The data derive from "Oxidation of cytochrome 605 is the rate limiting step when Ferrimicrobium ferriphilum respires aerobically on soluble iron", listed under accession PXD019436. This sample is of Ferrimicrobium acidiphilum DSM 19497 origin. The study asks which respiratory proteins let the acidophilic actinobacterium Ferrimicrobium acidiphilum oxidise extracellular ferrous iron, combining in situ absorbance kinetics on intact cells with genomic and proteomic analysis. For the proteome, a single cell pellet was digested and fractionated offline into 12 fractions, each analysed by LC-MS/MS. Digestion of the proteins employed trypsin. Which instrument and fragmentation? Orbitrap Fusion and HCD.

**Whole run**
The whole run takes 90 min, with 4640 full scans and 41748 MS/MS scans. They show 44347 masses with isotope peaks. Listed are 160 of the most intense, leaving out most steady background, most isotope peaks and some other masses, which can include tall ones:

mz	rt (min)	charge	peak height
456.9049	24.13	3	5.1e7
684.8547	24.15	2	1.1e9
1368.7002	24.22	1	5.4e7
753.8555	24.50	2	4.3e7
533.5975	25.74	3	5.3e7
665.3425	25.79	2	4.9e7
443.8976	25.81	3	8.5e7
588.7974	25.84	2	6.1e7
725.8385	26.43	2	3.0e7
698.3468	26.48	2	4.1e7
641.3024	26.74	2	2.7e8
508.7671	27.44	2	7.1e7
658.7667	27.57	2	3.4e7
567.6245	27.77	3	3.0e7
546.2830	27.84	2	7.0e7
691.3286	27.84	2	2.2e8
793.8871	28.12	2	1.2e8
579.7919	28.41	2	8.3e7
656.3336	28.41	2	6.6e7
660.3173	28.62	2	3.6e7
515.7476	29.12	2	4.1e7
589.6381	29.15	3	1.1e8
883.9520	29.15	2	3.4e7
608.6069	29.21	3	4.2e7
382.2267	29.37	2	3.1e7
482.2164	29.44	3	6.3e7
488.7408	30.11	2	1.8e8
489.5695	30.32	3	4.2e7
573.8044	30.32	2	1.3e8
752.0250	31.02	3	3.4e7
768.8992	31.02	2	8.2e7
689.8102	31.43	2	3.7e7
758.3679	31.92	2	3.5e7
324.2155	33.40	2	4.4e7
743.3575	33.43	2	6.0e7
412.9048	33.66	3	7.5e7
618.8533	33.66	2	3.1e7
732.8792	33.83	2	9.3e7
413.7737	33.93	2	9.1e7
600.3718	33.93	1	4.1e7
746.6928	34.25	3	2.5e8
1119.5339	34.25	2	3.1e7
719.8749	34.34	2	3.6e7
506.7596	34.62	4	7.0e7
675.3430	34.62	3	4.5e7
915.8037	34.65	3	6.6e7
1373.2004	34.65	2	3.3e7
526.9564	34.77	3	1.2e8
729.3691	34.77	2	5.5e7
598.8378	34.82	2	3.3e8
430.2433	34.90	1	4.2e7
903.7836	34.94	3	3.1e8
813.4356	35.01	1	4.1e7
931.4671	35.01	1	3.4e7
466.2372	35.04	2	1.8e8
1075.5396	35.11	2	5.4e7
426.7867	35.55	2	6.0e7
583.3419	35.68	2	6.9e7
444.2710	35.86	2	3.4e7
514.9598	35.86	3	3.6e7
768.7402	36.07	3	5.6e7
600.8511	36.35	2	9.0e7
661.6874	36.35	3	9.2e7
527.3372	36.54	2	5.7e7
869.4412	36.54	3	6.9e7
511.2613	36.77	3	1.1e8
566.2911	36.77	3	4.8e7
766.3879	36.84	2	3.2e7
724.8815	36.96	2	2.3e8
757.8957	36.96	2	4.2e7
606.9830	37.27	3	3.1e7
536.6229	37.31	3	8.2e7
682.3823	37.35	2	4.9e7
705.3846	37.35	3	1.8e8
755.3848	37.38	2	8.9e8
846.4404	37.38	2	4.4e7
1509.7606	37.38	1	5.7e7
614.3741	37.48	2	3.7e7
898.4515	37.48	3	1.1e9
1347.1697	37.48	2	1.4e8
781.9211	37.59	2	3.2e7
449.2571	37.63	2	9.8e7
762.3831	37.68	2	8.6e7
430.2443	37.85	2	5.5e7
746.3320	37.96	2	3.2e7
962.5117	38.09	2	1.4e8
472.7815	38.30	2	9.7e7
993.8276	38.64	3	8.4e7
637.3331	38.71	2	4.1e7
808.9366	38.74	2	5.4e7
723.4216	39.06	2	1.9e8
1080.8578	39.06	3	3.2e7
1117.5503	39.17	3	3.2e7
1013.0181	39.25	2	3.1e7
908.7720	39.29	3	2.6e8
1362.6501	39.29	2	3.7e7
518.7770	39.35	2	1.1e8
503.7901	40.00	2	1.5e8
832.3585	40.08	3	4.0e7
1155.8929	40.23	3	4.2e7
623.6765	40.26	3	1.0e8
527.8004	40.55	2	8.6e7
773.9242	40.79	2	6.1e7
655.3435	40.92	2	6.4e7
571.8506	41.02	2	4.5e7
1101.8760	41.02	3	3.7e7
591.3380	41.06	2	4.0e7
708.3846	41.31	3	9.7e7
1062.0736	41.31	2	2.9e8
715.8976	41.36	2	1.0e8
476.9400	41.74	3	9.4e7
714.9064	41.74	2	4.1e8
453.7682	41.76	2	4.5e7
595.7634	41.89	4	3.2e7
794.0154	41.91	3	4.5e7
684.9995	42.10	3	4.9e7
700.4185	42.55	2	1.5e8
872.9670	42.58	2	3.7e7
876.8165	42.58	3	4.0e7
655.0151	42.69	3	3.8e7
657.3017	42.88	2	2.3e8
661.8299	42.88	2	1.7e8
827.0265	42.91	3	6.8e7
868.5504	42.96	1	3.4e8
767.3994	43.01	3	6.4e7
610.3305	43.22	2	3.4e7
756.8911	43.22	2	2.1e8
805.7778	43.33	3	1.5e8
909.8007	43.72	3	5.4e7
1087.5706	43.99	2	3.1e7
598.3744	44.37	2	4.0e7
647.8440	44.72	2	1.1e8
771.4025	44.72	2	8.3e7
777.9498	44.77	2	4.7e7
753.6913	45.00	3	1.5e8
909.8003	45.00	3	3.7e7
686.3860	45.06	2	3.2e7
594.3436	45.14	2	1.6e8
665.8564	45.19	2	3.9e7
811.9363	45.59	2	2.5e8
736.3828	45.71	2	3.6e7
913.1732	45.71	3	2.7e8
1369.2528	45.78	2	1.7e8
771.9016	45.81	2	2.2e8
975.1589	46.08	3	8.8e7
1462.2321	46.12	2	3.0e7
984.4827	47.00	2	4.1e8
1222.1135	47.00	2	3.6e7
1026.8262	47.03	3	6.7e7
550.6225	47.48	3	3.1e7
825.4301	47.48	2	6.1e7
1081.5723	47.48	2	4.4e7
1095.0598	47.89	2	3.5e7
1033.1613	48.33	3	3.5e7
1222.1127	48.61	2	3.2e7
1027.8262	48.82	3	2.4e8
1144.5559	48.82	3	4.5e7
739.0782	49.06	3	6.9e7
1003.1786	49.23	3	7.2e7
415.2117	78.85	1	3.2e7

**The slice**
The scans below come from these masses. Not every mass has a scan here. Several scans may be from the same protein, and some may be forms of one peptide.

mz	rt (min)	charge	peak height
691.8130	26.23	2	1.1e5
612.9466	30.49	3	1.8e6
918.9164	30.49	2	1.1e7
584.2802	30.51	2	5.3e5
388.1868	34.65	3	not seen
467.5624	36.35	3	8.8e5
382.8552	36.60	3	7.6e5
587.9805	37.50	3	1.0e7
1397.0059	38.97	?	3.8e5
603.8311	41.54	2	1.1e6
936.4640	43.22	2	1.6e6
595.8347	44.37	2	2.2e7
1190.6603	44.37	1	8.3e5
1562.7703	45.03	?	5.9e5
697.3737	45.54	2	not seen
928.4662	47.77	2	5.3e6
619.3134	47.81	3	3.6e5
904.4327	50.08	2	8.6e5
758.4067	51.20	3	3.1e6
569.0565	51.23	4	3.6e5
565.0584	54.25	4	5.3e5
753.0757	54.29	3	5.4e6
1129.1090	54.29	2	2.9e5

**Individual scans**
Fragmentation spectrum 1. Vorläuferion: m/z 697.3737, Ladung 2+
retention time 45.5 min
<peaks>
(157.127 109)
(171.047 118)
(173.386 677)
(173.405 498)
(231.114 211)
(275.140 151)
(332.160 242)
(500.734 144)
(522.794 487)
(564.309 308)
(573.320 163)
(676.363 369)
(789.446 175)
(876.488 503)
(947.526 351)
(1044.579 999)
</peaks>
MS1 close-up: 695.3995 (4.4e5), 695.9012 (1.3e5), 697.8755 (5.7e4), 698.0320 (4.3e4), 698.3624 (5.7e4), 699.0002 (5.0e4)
Possible peptides:
  FTTPASLAVDLMK - 0.99
Annotated peaks:
- b2-H2O, 231.114
- b3-H2O, 332.160
- y10++, 522.794
- y11-H2O++, 564.309
- y11++, 573.320
- y8, 876.488
- y9, 947.526
- y10, 1044.579

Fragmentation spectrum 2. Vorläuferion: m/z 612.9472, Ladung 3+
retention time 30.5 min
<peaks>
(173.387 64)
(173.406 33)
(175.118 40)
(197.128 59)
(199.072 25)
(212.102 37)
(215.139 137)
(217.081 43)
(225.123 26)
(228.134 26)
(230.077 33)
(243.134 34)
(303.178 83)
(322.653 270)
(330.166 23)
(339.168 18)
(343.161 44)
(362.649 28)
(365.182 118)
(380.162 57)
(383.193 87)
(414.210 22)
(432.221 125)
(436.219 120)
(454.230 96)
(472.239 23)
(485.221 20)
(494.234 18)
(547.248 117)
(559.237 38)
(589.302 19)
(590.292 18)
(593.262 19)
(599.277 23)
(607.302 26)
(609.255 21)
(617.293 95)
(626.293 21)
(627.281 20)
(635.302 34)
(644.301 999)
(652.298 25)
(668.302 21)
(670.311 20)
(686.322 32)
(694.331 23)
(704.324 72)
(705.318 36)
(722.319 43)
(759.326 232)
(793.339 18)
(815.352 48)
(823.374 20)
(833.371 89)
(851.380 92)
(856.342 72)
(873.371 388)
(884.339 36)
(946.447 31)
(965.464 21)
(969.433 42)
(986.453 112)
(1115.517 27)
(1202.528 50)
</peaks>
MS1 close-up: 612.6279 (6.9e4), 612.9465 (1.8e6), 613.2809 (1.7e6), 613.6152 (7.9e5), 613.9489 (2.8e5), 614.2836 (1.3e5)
Possible peptides:
  EIGTAYSELNDPDEQR - 0.99
Annotated peaks:
- y1, 175.118
- int SE-H2O, 199.072
- a2, 215.139
- int SE, 217.081
- b2-H2O, 225.123
- int LN, 228.134
- int ND, 230.077
- b2, 243.134
- y2, 303.178
- y5++, 322.653
- int SEL, 330.166
- int LND, 343.161
- y6++, 380.162
- b4-H2O, 383.193
- y3-H2O, 414.210
- y3, 432.221
- b5-H2O, 454.230
- b5, 472.239
- y8-NH3++, 485.221
- y4, 547.248
- y10-NH3++, 593.262
- b6-H2O, 617.293
- y5-H2O, 626.293
- y5-NH3, 627.281
- b6, 635.302
- y5, 644.301
- b7-H2O, 704.324
- y6, 759.326
- b8-H2O, 833.371
- b8, 851.380
- y7-NH3, 856.342
- y7, 873.371
- b9-H2O, 946.447
- y8-NH3, 969.433
- y8, 986.453
- y10, 1202.528

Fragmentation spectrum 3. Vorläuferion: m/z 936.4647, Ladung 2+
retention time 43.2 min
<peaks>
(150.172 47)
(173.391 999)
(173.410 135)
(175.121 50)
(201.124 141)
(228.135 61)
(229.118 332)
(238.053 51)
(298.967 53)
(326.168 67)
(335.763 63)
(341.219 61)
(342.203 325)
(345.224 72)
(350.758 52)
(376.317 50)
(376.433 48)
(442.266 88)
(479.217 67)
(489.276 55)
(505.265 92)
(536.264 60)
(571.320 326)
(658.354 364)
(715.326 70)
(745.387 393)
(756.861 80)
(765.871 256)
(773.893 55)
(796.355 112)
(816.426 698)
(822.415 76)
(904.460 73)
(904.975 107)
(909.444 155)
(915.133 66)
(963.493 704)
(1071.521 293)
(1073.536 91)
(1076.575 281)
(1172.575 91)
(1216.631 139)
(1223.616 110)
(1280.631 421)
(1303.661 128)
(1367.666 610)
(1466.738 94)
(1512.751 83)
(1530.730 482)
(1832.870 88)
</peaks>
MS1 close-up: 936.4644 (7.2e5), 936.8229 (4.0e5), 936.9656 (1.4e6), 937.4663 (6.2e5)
Possible peptides:
  DLIYSGM[Oxidation]LFASSPEGLR - 0.99
Annotated peaks:
- y1, 175.121
- a2, 201.124
- b2, 229.118
- b3, 342.203
- y3, 345.224
- b4, 505.265
- y5, 571.320
- y6, 658.354
- y7, 745.387
- y14-H2O++, 756.861
- y14++, 765.871
- b7, 796.355
- y8, 816.426
- y15++, 822.415
- b8, 909.444
- y9, 963.493
- y10, 1076.575
- y12-CH4SO, 1216.631
- y11, 1223.616
- y12, 1280.631
- y13-CH4SO, 1303.661
- y13, 1367.666
- y14-CH4SO, 1466.738
- y14, 1530.730

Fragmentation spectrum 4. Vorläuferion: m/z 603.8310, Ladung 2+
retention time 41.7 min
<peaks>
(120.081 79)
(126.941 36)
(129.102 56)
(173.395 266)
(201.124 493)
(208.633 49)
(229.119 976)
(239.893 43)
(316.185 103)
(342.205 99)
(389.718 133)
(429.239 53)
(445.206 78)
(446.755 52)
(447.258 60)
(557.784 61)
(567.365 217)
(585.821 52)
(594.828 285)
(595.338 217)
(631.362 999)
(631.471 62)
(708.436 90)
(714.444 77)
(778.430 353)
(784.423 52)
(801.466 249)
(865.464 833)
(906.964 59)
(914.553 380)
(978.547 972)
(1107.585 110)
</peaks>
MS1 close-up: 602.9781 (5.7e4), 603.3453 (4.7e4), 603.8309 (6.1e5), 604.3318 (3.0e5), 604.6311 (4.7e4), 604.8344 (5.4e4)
Possible peptides:
  VELSFPM[Oxidation]VIR - 0.99
Annotated peaks:
- F immonium, 120.081
- a2, 201.124
- b2, 229.119
- y5++, 316.185
- b3, 342.205
- y6++, 389.718
- b4, 429.239
- y5-CH4SO, 567.365
- p-H2O++, 594.828
- y5, 631.362
- y6, 778.430
- y7-CH4SO, 801.466
- y7, 865.464
- y8-CH4SO, 914.553
- y8, 978.547
- y9, 1107.585

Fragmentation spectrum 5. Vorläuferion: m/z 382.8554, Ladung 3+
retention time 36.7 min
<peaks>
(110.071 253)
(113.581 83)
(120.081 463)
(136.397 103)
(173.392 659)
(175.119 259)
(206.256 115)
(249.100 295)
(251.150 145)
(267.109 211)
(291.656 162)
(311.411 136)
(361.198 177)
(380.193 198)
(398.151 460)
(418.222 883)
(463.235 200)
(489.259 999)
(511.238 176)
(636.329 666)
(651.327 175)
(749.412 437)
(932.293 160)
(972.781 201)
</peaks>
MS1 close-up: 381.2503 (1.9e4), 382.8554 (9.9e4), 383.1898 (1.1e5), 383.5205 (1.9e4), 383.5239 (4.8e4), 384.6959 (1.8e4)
Possible peptides:
  MEHLFAGWR - 0.99
Annotated peaks:
- H immonium, 110.071
- F immonium, 120.081
- y1, 175.119
- int EH-H2O, 249.100
- int HL, 251.150
- int EH, 267.109
- y2, 361.198
- int EHL, 380.193
- b3, 398.151
- y3, 418.222
- y4, 489.259
- b4, 511.238
- y5, 636.329
- y6, 749.412

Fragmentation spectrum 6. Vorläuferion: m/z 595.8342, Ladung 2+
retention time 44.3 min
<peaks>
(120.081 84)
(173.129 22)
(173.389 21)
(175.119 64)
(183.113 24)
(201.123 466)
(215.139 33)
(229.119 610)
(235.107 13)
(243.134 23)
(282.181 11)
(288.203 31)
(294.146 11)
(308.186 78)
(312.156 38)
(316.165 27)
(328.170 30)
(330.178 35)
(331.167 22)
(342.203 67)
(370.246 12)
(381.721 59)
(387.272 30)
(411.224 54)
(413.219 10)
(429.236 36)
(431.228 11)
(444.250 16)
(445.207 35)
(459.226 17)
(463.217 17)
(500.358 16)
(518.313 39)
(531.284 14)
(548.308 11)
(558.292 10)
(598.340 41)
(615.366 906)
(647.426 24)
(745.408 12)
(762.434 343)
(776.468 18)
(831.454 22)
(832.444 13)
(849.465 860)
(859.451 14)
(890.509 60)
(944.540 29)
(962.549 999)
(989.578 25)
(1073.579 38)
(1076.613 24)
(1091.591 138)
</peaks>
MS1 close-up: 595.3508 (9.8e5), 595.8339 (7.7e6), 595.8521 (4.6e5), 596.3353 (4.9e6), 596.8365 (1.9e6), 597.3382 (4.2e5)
Against scan 4, the neutral mass is about 15.99 Da lighter. Shared peaks include scan 4's b2, b3 and b4. Shifted by that mass, divided by the ion's charge: scan 4's y5 to 615.366, y5++ to 308.186, y6 to 762.434, y6++ to 381.721, y7 to 849.465.
Possible peptides:
  VELSFPMVIR - 0.99
Annotated peaks:
- F immonium, 120.081
- y1, 175.119
- a2, 201.123
- int EL-CO, 215.139
- b2, 229.119
- int SF, 235.107
- int EL, 243.134
- y2, 288.203
- y5++, 308.186
- int PMV, 328.170
- b3, 342.203
- y3-NH3, 370.246
- y6++, 381.721
- y3, 387.272
- b4-H2O, 411.224
- b4, 429.236
- y4, 518.313
- b5-H2O, 558.292
- y5-NH3, 598.340
- y5, 615.366
- y6-NH3, 745.408
- y6, 762.434
- y7-H2O, 831.454
- y7-NH3, 832.444
- y7, 849.465
- y8-H2O, 944.540
- y8, 962.549
- y9-H2O, 1073.579
- y9, 1091.591

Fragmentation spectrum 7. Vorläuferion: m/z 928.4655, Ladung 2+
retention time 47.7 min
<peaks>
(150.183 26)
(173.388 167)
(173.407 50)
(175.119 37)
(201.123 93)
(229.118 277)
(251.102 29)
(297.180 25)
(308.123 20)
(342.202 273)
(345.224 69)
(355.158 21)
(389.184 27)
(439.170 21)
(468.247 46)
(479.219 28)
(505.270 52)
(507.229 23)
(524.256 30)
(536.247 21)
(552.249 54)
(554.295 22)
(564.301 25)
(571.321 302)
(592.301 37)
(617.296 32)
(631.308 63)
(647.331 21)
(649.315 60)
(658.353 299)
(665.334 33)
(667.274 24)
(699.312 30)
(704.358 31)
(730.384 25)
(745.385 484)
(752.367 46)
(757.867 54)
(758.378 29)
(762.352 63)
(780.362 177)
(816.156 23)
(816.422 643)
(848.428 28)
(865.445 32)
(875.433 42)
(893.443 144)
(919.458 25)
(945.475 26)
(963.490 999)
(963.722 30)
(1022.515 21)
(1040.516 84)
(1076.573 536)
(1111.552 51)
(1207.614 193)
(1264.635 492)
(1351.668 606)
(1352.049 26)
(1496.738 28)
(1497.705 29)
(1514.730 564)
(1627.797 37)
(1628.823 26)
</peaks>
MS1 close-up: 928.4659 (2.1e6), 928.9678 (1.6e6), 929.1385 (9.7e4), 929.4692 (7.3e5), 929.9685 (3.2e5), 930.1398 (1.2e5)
Relative to scan 3, the neutral mass is about 16.00 Da lighter. Recurring here: scan 3's y1, y3, y5, y6, y7, y8, y9 and y10. Shifted by that mass: scan 3's b7 to 780.362, b8 to 893.443, y11 to 1207.614, y12 to 1264.635, y13 to 1351.668.
Possible peptides:
  DLIYSGMLFASSPEGLR - 0.99
Annotated peaks:
- y1, 175.119
- a2, 201.123
- b2, 229.118
- int YS, 251.102
- int YSG, 308.123
- b3, 342.202
- y3, 345.224
- int SGML, 389.184
- b4, 505.270
- y5-NH3, 554.295
- a5, 564.301
- y5, 571.321
- b5, 592.301
- b6-H2O, 631.308
- b6, 649.315
- y6, 658.353
- y7, 745.385
- a7, 752.367
- y14++, 757.867
- b7-H2O, 762.352
- b7, 780.362
- y8, 816.422
- a8, 865.445
- b8-H2O, 875.433
- b8, 893.443
- p-H2O++, 919.458
- y9-H2O, 945.475
- y9, 963.490
- b9, 1040.516
- y10, 1076.573
- b10, 1111.552
- y11, 1207.614
- y12, 1264.635
- y13, 1351.668
- y14-NH3, 1497.705
- y14, 1514.730

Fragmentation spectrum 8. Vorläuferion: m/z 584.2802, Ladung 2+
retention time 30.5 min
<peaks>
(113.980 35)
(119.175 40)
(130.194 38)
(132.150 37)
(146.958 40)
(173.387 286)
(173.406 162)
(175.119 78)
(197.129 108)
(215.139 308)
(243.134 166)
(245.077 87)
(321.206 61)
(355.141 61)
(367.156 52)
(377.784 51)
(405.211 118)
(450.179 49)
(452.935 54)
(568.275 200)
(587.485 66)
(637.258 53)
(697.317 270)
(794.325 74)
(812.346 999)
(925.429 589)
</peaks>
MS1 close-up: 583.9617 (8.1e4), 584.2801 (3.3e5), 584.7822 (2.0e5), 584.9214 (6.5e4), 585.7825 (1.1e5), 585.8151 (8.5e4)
Possible peptides:
  ELIDQ[Deamidated]YTER - 0.99
Annotated peaks:
- y1, 175.119
- a2, 215.139
- b2, 243.134
- int DQ[Deamidated], 245.077
- y3, 405.211
- y4, 568.275
- y5, 697.317
- y6, 812.346
- y7, 925.429

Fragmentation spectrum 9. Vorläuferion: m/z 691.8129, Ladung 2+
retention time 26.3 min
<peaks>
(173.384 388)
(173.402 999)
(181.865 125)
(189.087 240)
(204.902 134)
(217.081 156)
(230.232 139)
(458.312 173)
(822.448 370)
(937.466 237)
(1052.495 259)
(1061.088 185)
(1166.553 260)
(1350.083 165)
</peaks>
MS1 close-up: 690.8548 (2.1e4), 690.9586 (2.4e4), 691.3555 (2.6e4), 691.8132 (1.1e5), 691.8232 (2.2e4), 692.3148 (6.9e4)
Possible peptides:
  SENDDSNYVIAR - 0.90
Annotated peaks:
- a2, 189.087
- b2, 217.081
- y4, 458.312
- y7, 822.448
- y8, 937.466
- y9, 1052.495
- y10, 1166.553

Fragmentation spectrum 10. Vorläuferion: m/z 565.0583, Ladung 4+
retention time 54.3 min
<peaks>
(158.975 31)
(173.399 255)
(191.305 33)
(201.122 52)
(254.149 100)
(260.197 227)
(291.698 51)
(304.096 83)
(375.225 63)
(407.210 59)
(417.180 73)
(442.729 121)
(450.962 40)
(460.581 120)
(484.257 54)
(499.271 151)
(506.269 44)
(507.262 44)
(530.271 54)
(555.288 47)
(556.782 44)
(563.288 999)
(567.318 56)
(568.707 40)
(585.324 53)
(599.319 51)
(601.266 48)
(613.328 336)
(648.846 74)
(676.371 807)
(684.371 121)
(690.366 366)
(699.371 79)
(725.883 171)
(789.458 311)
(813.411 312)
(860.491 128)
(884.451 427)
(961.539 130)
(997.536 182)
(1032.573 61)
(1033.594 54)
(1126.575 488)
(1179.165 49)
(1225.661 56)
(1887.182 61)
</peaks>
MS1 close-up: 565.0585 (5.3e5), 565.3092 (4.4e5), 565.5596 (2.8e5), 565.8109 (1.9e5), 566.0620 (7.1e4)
Possible peptides:
  LVRDEAEALEVATAILGMDIK - 0.99
Annotated peaks:
- y2, 260.197
- int GMD, 304.096
- y3, 375.225
- b7++, 407.210
- int LGMD, 417.180
- b8++, 442.729
- b9++, 499.271
- y4, 506.269
- y5, 563.288
- b5, 613.328
- b12++, 648.846
- y6, 676.371
- b6, 684.371
- b13-H2O++, 690.366
- b13++, 699.371
- b14-H2O++, 725.883
- y7, 789.458
- b7, 813.411
- y8, 860.491
- b8, 884.451
- y9, 961.539
- b9, 997.536
- y10, 1032.573
- b10, 1126.575

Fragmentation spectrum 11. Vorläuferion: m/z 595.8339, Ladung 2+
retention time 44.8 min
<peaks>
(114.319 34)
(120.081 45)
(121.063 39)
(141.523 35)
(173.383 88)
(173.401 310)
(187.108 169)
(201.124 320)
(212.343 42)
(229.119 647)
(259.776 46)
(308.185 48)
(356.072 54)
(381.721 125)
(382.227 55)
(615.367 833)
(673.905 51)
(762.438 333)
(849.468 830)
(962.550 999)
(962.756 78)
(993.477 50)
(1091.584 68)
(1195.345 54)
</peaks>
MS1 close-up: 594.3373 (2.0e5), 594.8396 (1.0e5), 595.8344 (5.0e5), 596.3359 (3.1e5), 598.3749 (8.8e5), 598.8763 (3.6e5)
Same precursor as scan 6. Recurring here: scan 6's b2, y5, y5++, y6, y6++, y7, y8 and y9.
Possible peptides:
  VELSFPMVIR - 0.99
Annotated peaks:
- F immonium, 120.081
- a2, 201.124
- b2, 229.119
- y5++, 308.185
- y6++, 381.721
- y5, 615.367
- y6, 762.438
- y7, 849.468
- y8, 962.550
- y9, 1091.584

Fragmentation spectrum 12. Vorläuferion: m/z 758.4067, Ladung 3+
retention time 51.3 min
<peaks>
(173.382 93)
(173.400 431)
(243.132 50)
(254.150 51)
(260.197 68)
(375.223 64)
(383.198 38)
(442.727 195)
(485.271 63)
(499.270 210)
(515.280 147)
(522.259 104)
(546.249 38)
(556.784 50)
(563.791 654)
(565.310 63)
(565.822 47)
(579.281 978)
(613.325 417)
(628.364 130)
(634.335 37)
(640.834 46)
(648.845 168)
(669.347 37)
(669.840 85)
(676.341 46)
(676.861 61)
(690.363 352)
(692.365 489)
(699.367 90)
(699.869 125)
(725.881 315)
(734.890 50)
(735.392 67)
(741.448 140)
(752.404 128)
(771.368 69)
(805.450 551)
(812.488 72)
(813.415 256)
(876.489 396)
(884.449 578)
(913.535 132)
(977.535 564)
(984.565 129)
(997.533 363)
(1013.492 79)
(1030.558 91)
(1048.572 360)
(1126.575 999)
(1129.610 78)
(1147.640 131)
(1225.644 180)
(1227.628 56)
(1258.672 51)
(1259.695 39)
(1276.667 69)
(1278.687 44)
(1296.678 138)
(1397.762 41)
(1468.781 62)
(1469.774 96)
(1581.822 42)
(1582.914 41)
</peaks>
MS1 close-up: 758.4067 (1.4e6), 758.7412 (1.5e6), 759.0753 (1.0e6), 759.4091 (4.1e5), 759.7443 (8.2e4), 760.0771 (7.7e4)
Against scan 10, the neutral mass is about 15.99 Da heavier. The peaks in common include that scan's b8++, b9, b9++, b10, b12++, b13++, y2 and y3. Shifted by that mass: that scan's y4 to 522.259, y5 to 579.281, y6 to 692.365, y7 to 805.450, y8 to 876.489.
Possible peptides:
  LVRDEAEALEVATAILGM[Oxidation]DIK - 0.99
Annotated peaks:
- int LE, 243.132
- y2, 260.197
- y3, 375.223
- b8++, 442.727
- b9++, 499.270
- y5-CH4SO, 515.280
- y4, 522.259
- b10++, 563.791
- y5, 579.281
- b5, 613.325
- y6-CH4SO, 628.364
- b12++, 648.845
- b13-H2O++, 690.363
- y6, 692.365
- b13++, 699.367
- b13++ isotope, 699.869
- b14-H2O++, 725.881
- b14++, 734.890
- b14++ isotope, 735.392
- y7-CH4SO, 741.448
- p-H2O+++, 752.404
- y7, 805.450
- y8-CH4SO, 812.488
- b7, 813.415
- y8, 876.489
- b8, 884.449
- y9-CH4SO, 913.535
- y9, 977.535
- b9, 997.533
- y10-H2O, 1030.558
- y10, 1048.572
- b10, 1126.575
- y11, 1147.640
- b11, 1225.644
- y12-H2O, 1258.672
- b12, 1296.678

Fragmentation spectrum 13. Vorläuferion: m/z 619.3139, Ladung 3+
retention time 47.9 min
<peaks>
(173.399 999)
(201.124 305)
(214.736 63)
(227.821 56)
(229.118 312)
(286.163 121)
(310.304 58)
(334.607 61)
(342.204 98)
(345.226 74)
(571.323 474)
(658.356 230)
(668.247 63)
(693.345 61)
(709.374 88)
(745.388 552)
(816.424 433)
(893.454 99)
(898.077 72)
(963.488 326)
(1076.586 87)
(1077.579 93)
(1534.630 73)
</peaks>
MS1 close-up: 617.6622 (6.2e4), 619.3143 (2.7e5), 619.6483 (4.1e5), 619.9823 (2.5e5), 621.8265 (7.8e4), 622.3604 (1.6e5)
The same neutral mass as scan 7, in a different charge state and at about the same time. The peaks in common include that scan's b8, y3, y5, y6, y7, y8, y9 and y10.
Possible peptides:
  DLIYSGMLFASSPEGLR - 0.99
Annotated peaks:
- a2, 201.124
- b2, 229.118
- y5++, 286.163
- b3, 342.204
- y3, 345.226
- y5, 571.323
- y6, 658.356
- y7, 745.388
- y8, 816.424
- b8, 893.454
- y9, 963.488
- y10, 1076.586

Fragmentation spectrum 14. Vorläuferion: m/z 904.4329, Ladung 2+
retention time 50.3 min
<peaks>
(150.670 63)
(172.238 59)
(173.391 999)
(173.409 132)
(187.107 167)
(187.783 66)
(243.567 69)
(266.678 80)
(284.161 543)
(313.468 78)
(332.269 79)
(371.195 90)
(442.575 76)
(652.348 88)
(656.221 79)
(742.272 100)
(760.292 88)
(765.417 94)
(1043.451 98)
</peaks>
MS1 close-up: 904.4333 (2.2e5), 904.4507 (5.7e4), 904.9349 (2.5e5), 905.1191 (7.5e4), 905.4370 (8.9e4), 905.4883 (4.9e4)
Possible peptides:
  YLLDFLPSNNMESPPA - 0.90
Annotated peaks:
- y2, 187.107
- y3, 284.161
- y4, 371.195
- b6, 765.417
- y10, 1043.451

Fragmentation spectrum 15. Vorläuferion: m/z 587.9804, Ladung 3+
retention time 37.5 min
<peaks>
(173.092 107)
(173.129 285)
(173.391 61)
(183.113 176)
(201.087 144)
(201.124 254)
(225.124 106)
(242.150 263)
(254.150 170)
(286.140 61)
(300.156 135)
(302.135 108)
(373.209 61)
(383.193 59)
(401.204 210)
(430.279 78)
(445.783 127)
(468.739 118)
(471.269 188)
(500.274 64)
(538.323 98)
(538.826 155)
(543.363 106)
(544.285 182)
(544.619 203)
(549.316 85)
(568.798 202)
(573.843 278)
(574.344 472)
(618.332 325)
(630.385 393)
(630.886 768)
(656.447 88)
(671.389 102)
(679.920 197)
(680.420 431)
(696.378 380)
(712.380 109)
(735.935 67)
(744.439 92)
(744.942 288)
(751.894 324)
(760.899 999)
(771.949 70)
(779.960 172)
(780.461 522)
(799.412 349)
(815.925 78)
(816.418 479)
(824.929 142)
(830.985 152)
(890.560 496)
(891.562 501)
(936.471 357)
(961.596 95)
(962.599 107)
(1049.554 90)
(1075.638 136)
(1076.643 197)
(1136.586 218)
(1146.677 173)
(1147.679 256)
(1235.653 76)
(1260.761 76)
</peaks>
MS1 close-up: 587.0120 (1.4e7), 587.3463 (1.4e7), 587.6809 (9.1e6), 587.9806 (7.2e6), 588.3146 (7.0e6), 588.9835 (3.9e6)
Possible peptides:
  IQEGVVSLHSYGGIFR - 0.99
Annotated peaks:
- b2-NH3, 225.124
- b2, 242.150
- int EGV, 286.140
- y8++, 468.739
- y5, 549.316
- y10++, 568.798
- y11++, 618.332
- y13++, 696.378
- y6, 712.380
- y14-H2O++, 751.894
- y14++, 760.899
- y7, 799.412
- y15-H2O++, 815.925
- y15-NH3++, 816.418
- y15++, 824.929
- y8, 936.471
- y9, 1049.554
- y10, 1136.586
- y11, 1235.653
Probable second peptide in the scan: VTAEVIANAPHLIVVGR (3+, m/z 587.01): b2 201.124, b4 401.204, y4 430.279, b5 500.274, y5 543.363, y6 656.447, y8 890.560, y9 961.596, y10 1075.638, y11 1146.677

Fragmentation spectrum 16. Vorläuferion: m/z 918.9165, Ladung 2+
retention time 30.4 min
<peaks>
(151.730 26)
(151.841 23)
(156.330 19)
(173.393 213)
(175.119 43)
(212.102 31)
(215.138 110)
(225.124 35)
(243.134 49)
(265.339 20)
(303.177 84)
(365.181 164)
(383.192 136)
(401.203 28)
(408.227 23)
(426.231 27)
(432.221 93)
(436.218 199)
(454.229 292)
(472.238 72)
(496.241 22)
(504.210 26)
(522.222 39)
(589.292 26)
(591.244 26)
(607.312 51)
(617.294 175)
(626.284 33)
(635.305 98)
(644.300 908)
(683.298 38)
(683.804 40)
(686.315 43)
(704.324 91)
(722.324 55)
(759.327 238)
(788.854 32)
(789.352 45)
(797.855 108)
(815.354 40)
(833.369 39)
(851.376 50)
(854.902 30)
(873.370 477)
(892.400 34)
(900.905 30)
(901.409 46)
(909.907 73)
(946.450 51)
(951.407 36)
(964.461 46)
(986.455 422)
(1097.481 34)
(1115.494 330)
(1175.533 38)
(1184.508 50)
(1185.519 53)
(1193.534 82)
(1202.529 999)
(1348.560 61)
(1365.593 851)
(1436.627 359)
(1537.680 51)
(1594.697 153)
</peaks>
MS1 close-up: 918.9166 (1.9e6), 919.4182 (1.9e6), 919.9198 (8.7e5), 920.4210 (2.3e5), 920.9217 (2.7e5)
Same neutral mass as scan 2, in a different charge state and at about the same time. The peaks in common include that scan's y1, y2, y3, y5, y6, y7, y8 and y10.
Possible peptides:
  EIGTAYSELNDPDEQR - 0.99
Annotated peaks:
- y1, 175.119
- a2, 215.138
- b2-H2O, 225.124
- b2, 243.134
- y2, 303.177
- b4-H2O, 383.192
- b4, 401.203
- y3, 432.221
- b5-H2O, 454.229
- b5, 472.238
- a6, 607.312
- b6-H2O, 617.294
- y5-H2O, 626.284
- b6, 635.305
- y5, 644.300
- y11++, 683.298
- y11++ isotope, 683.804
- b7-H2O, 704.324
- y6, 759.327
- y14-H2O++, 788.854
- y14-H2O++ isotope, 789.352
- y14++, 797.855
- b8-H2O, 833.369
- b8, 851.376
- y7, 873.370
- p-H2O++, 909.907
- b9-H2O, 946.450
- b9, 964.461
- y8, 986.455
- y9-H2O, 1097.481
- y9, 1115.494
- b11-H2O, 1175.533
- y10-H2O, 1184.508
- y10-H2O isotope, 1185.519
- b11, 1193.534
- y10, 1202.529
- y11-NH3, 1348.560
- y11, 1365.593
- y12, 1436.627
- y13, 1537.680
- y14, 1594.697

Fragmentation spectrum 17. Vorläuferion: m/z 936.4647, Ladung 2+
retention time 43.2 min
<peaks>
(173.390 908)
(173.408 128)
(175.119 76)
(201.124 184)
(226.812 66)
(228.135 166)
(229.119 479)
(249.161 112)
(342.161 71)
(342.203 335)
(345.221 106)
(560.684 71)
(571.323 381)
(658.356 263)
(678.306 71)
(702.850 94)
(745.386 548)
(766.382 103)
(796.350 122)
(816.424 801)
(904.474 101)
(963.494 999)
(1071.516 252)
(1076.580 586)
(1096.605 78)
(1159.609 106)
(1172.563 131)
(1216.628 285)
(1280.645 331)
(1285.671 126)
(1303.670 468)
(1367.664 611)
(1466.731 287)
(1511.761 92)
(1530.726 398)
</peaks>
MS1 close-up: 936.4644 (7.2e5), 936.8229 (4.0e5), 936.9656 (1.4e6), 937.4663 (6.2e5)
Same precursor as scan 3 and at about the same time. The peaks in common include scan 3's y6, y7, y8, y9, y10, y12, y13 and y14.
Possible peptides:
  DLIYSGM[Oxidation]LFASSPEGLR - 0.99
Annotated peaks:
- y1, 175.119
- a2, 201.124
- b2, 229.119
- b3, 342.203
- y3, 345.221
- y5, 571.323
- y6, 658.356
- y7, 745.386
- b7, 796.350
- y8, 816.424
- p-CH4SO++, 904.474
- y9, 963.494
- y10, 1076.580
- y11-CH4SO, 1159.609
- y12-CH4SO, 1216.628
- y12, 1280.645
- y13-CH4SO, 1303.670
- y13, 1367.664
- y14-CH4SO, 1466.731
- y14, 1530.726

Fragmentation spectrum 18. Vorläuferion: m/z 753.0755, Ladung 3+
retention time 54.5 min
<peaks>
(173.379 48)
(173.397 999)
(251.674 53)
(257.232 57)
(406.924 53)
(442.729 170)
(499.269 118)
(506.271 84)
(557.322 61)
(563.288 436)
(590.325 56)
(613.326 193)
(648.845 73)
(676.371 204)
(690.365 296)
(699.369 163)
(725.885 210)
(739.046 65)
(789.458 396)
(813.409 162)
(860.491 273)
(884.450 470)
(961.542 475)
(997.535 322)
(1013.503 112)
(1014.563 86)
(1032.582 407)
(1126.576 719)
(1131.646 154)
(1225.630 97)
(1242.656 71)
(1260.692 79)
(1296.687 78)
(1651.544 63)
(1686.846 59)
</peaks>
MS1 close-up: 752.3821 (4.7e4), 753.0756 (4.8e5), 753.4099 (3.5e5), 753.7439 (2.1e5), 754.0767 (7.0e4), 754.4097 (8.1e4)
The same neutral mass as scan 10, at another charge and at about the same time. Recurring here: scan 10's b13++, y4, y5, y6, y7, y8, y9 and y10.
Possible peptides:
  LVRDEAEALEVATAILGMDIK - 0.99
Annotated peaks:
- b8++, 442.729
- b9++, 499.269
- y4, 506.271
- y11-H2O++, 557.322
- y5, 563.288
- b5, 613.326
- b12++, 648.845
- y6, 676.371
- b13-H2O++, 690.365
- b13++, 699.369
- b14-H2O++, 725.885
- y7, 789.458
- b7, 813.409
- y8, 860.491
- b8, 884.450
- y9, 961.542
- b9, 997.535
- y10-H2O, 1014.563
- y10, 1032.582
- b10, 1126.576
- y11, 1131.646
- y12, 1260.692
- b12, 1296.687

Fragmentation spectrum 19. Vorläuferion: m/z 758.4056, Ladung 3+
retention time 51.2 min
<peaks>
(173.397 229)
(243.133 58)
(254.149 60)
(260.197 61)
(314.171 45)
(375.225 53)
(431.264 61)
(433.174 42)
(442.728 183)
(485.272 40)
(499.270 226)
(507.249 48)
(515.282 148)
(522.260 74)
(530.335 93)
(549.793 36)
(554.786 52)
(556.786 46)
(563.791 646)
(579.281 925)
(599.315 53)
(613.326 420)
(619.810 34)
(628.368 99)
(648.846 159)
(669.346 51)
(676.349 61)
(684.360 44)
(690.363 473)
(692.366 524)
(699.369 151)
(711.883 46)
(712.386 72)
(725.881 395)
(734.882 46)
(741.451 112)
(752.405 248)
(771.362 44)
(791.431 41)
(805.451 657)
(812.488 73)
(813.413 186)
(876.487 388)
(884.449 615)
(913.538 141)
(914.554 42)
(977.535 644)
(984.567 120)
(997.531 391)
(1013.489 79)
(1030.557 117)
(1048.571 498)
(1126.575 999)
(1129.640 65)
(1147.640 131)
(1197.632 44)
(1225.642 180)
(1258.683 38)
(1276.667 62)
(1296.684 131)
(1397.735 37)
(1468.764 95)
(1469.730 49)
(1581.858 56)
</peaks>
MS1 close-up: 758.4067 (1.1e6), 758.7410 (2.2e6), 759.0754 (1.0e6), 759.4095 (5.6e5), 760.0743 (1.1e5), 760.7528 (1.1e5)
Same precursor as scan 12 and at about the same time. Recurring here: that scan's y4, y5, y6, y7, y8, y9, y10 and y11.
Possible peptides:
  LVRDEAEALEVATAILGM[Oxidation]DIK - 0.99
Annotated peaks:
- int LE, 243.133
- y2, 260.197
- int EAL, 314.171
- y3, 375.225
- int LGM[Oxidation]D, 433.174
- b8++, 442.728
- b9++, 499.270
- y5-CH4SO, 515.282
- y4, 522.260
- b10-H2O++, 554.786
- b10++, 563.791
- y5, 579.281
- b5, 613.326
- y6-CH4SO, 628.368
- b12++, 648.846
- b13-H2O++, 690.363
- y6, 692.366
- b13++, 699.369
- b14-H2O++, 725.881
- b14++, 734.882
- y7-CH4SO, 741.451
- p-H2O+++, 752.405
- b15++, 791.431
- y7, 805.451
- y8-CH4SO, 812.488
- b7, 813.413
- y8, 876.487
- b8, 884.449
- y9-CH4SO, 913.538
- y9, 977.535
- b9, 997.531
- y10-H2O, 1030.557
- y10, 1048.571
- b10, 1126.575
- y11-H2O, 1129.640
- y11, 1147.640
- b11, 1225.642
- y12-H2O, 1258.683
- b12, 1296.684
- b13, 1397.735
- b14, 1468.764
- b15, 1581.858

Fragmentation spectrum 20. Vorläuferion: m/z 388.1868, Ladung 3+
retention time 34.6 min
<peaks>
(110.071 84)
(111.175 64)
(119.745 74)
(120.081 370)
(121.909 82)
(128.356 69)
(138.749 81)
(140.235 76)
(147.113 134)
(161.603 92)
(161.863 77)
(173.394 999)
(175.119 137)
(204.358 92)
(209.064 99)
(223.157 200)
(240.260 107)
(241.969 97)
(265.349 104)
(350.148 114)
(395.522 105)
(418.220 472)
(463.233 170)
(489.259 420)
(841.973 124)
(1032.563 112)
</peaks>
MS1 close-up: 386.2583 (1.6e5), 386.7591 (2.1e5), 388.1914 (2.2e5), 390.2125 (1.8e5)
Against scan 5, this peptide measures about 15.99 Da heavier. Shared peaks include that scan's y1, y3 and y4.
Possible peptides:
  M[Oxidation]EHLFAGWR - 0.90
Annotated peaks:
- H immonium, 110.071
- F immonium, 120.081
- y1, 175.119
- b3-CH4SO, 350.148
- y3, 418.220
- b4-CH4SO, 463.233
- y4, 489.259

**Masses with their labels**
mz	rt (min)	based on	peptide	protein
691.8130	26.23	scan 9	SENDDSNYVIAR	AP-4-A phosphorylase (A0A0D8FXM1)
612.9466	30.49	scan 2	EIGTAYSELNDPDEQR	lysS
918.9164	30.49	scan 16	EIGTAYSELNDPDEQR	lysS
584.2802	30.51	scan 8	ELIDQ[Deamidated]YTER	accD52
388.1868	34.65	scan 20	M[Oxidation]EHLFAGWR	AP-4-A phosphorylase (A0A0D8FXM1)
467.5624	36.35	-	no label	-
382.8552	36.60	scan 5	MEHLFAGWR	AP-4-A phosphorylase (A0A0D8FXM1)
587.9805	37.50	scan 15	IQEGVVSLHSYGGIFR	accD52
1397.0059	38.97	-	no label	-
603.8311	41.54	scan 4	VELSFPM[Oxidation]VIR	sucC
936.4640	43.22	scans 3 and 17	DLIYSGM[Oxidation]LFASSPEGLR	dnaN
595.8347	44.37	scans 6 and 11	VELSFPMVIR	sucC
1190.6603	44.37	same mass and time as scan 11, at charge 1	VELSFPMVIR	sucC
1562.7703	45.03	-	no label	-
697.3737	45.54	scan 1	FTTPASLAVDLMK	dnaN
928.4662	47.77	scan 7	DLIYSGMLFASSPEGLR	dnaN
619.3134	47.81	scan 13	DLIYSGMLFASSPEGLR	dnaN
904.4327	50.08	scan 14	YLLDFLPSNNMESPPA	accD52
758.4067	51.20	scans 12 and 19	LVRDEAEALEVATAILGM[Oxidation]DIK	sucC
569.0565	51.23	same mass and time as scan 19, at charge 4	LVRDEAEALEVATAILGM[Oxidation]DIK	sucC
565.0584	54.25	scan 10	LVRDEAEALEVATAILGMDIK	sucC
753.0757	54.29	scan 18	LVRDEAEALEVATAILGMDIK	sucC
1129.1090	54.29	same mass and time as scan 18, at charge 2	LVRDEAEALEVATAILGMDIK	sucC

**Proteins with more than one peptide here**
- Scans 1, 3, 7, 13 and 17: 2 peptides of DNA polymerase III subunit beta (dnaN, A0A0D8FT37). These scans cover residues 63-75 and 146-162 of its 368 residues.
- Scans 4, 6, 10, 11, 12, 18 and 19: 2 peptides of Succinate--CoA ligase [ADP-forming] subunit beta (sucC, A0A0D8FTE7). These scans cover residues 61-81 and 331-340 of its 383 residues.
- Scans 5, 9 and 20: 2 peptides of AP-4-A phosphorylase (FEAC_02630, A0A0D8FXM1). These scans cover residues 1-9 and 31-42 of its 162 residues.
- Scans 8, 14 and 15: 3 peptides of Putative propionyl-CoA carboxylase beta chain 5 (accD52, A0A0D8FUH9). These scans cover residues 133-148, 240-255 and 456-464 of its 514 residues.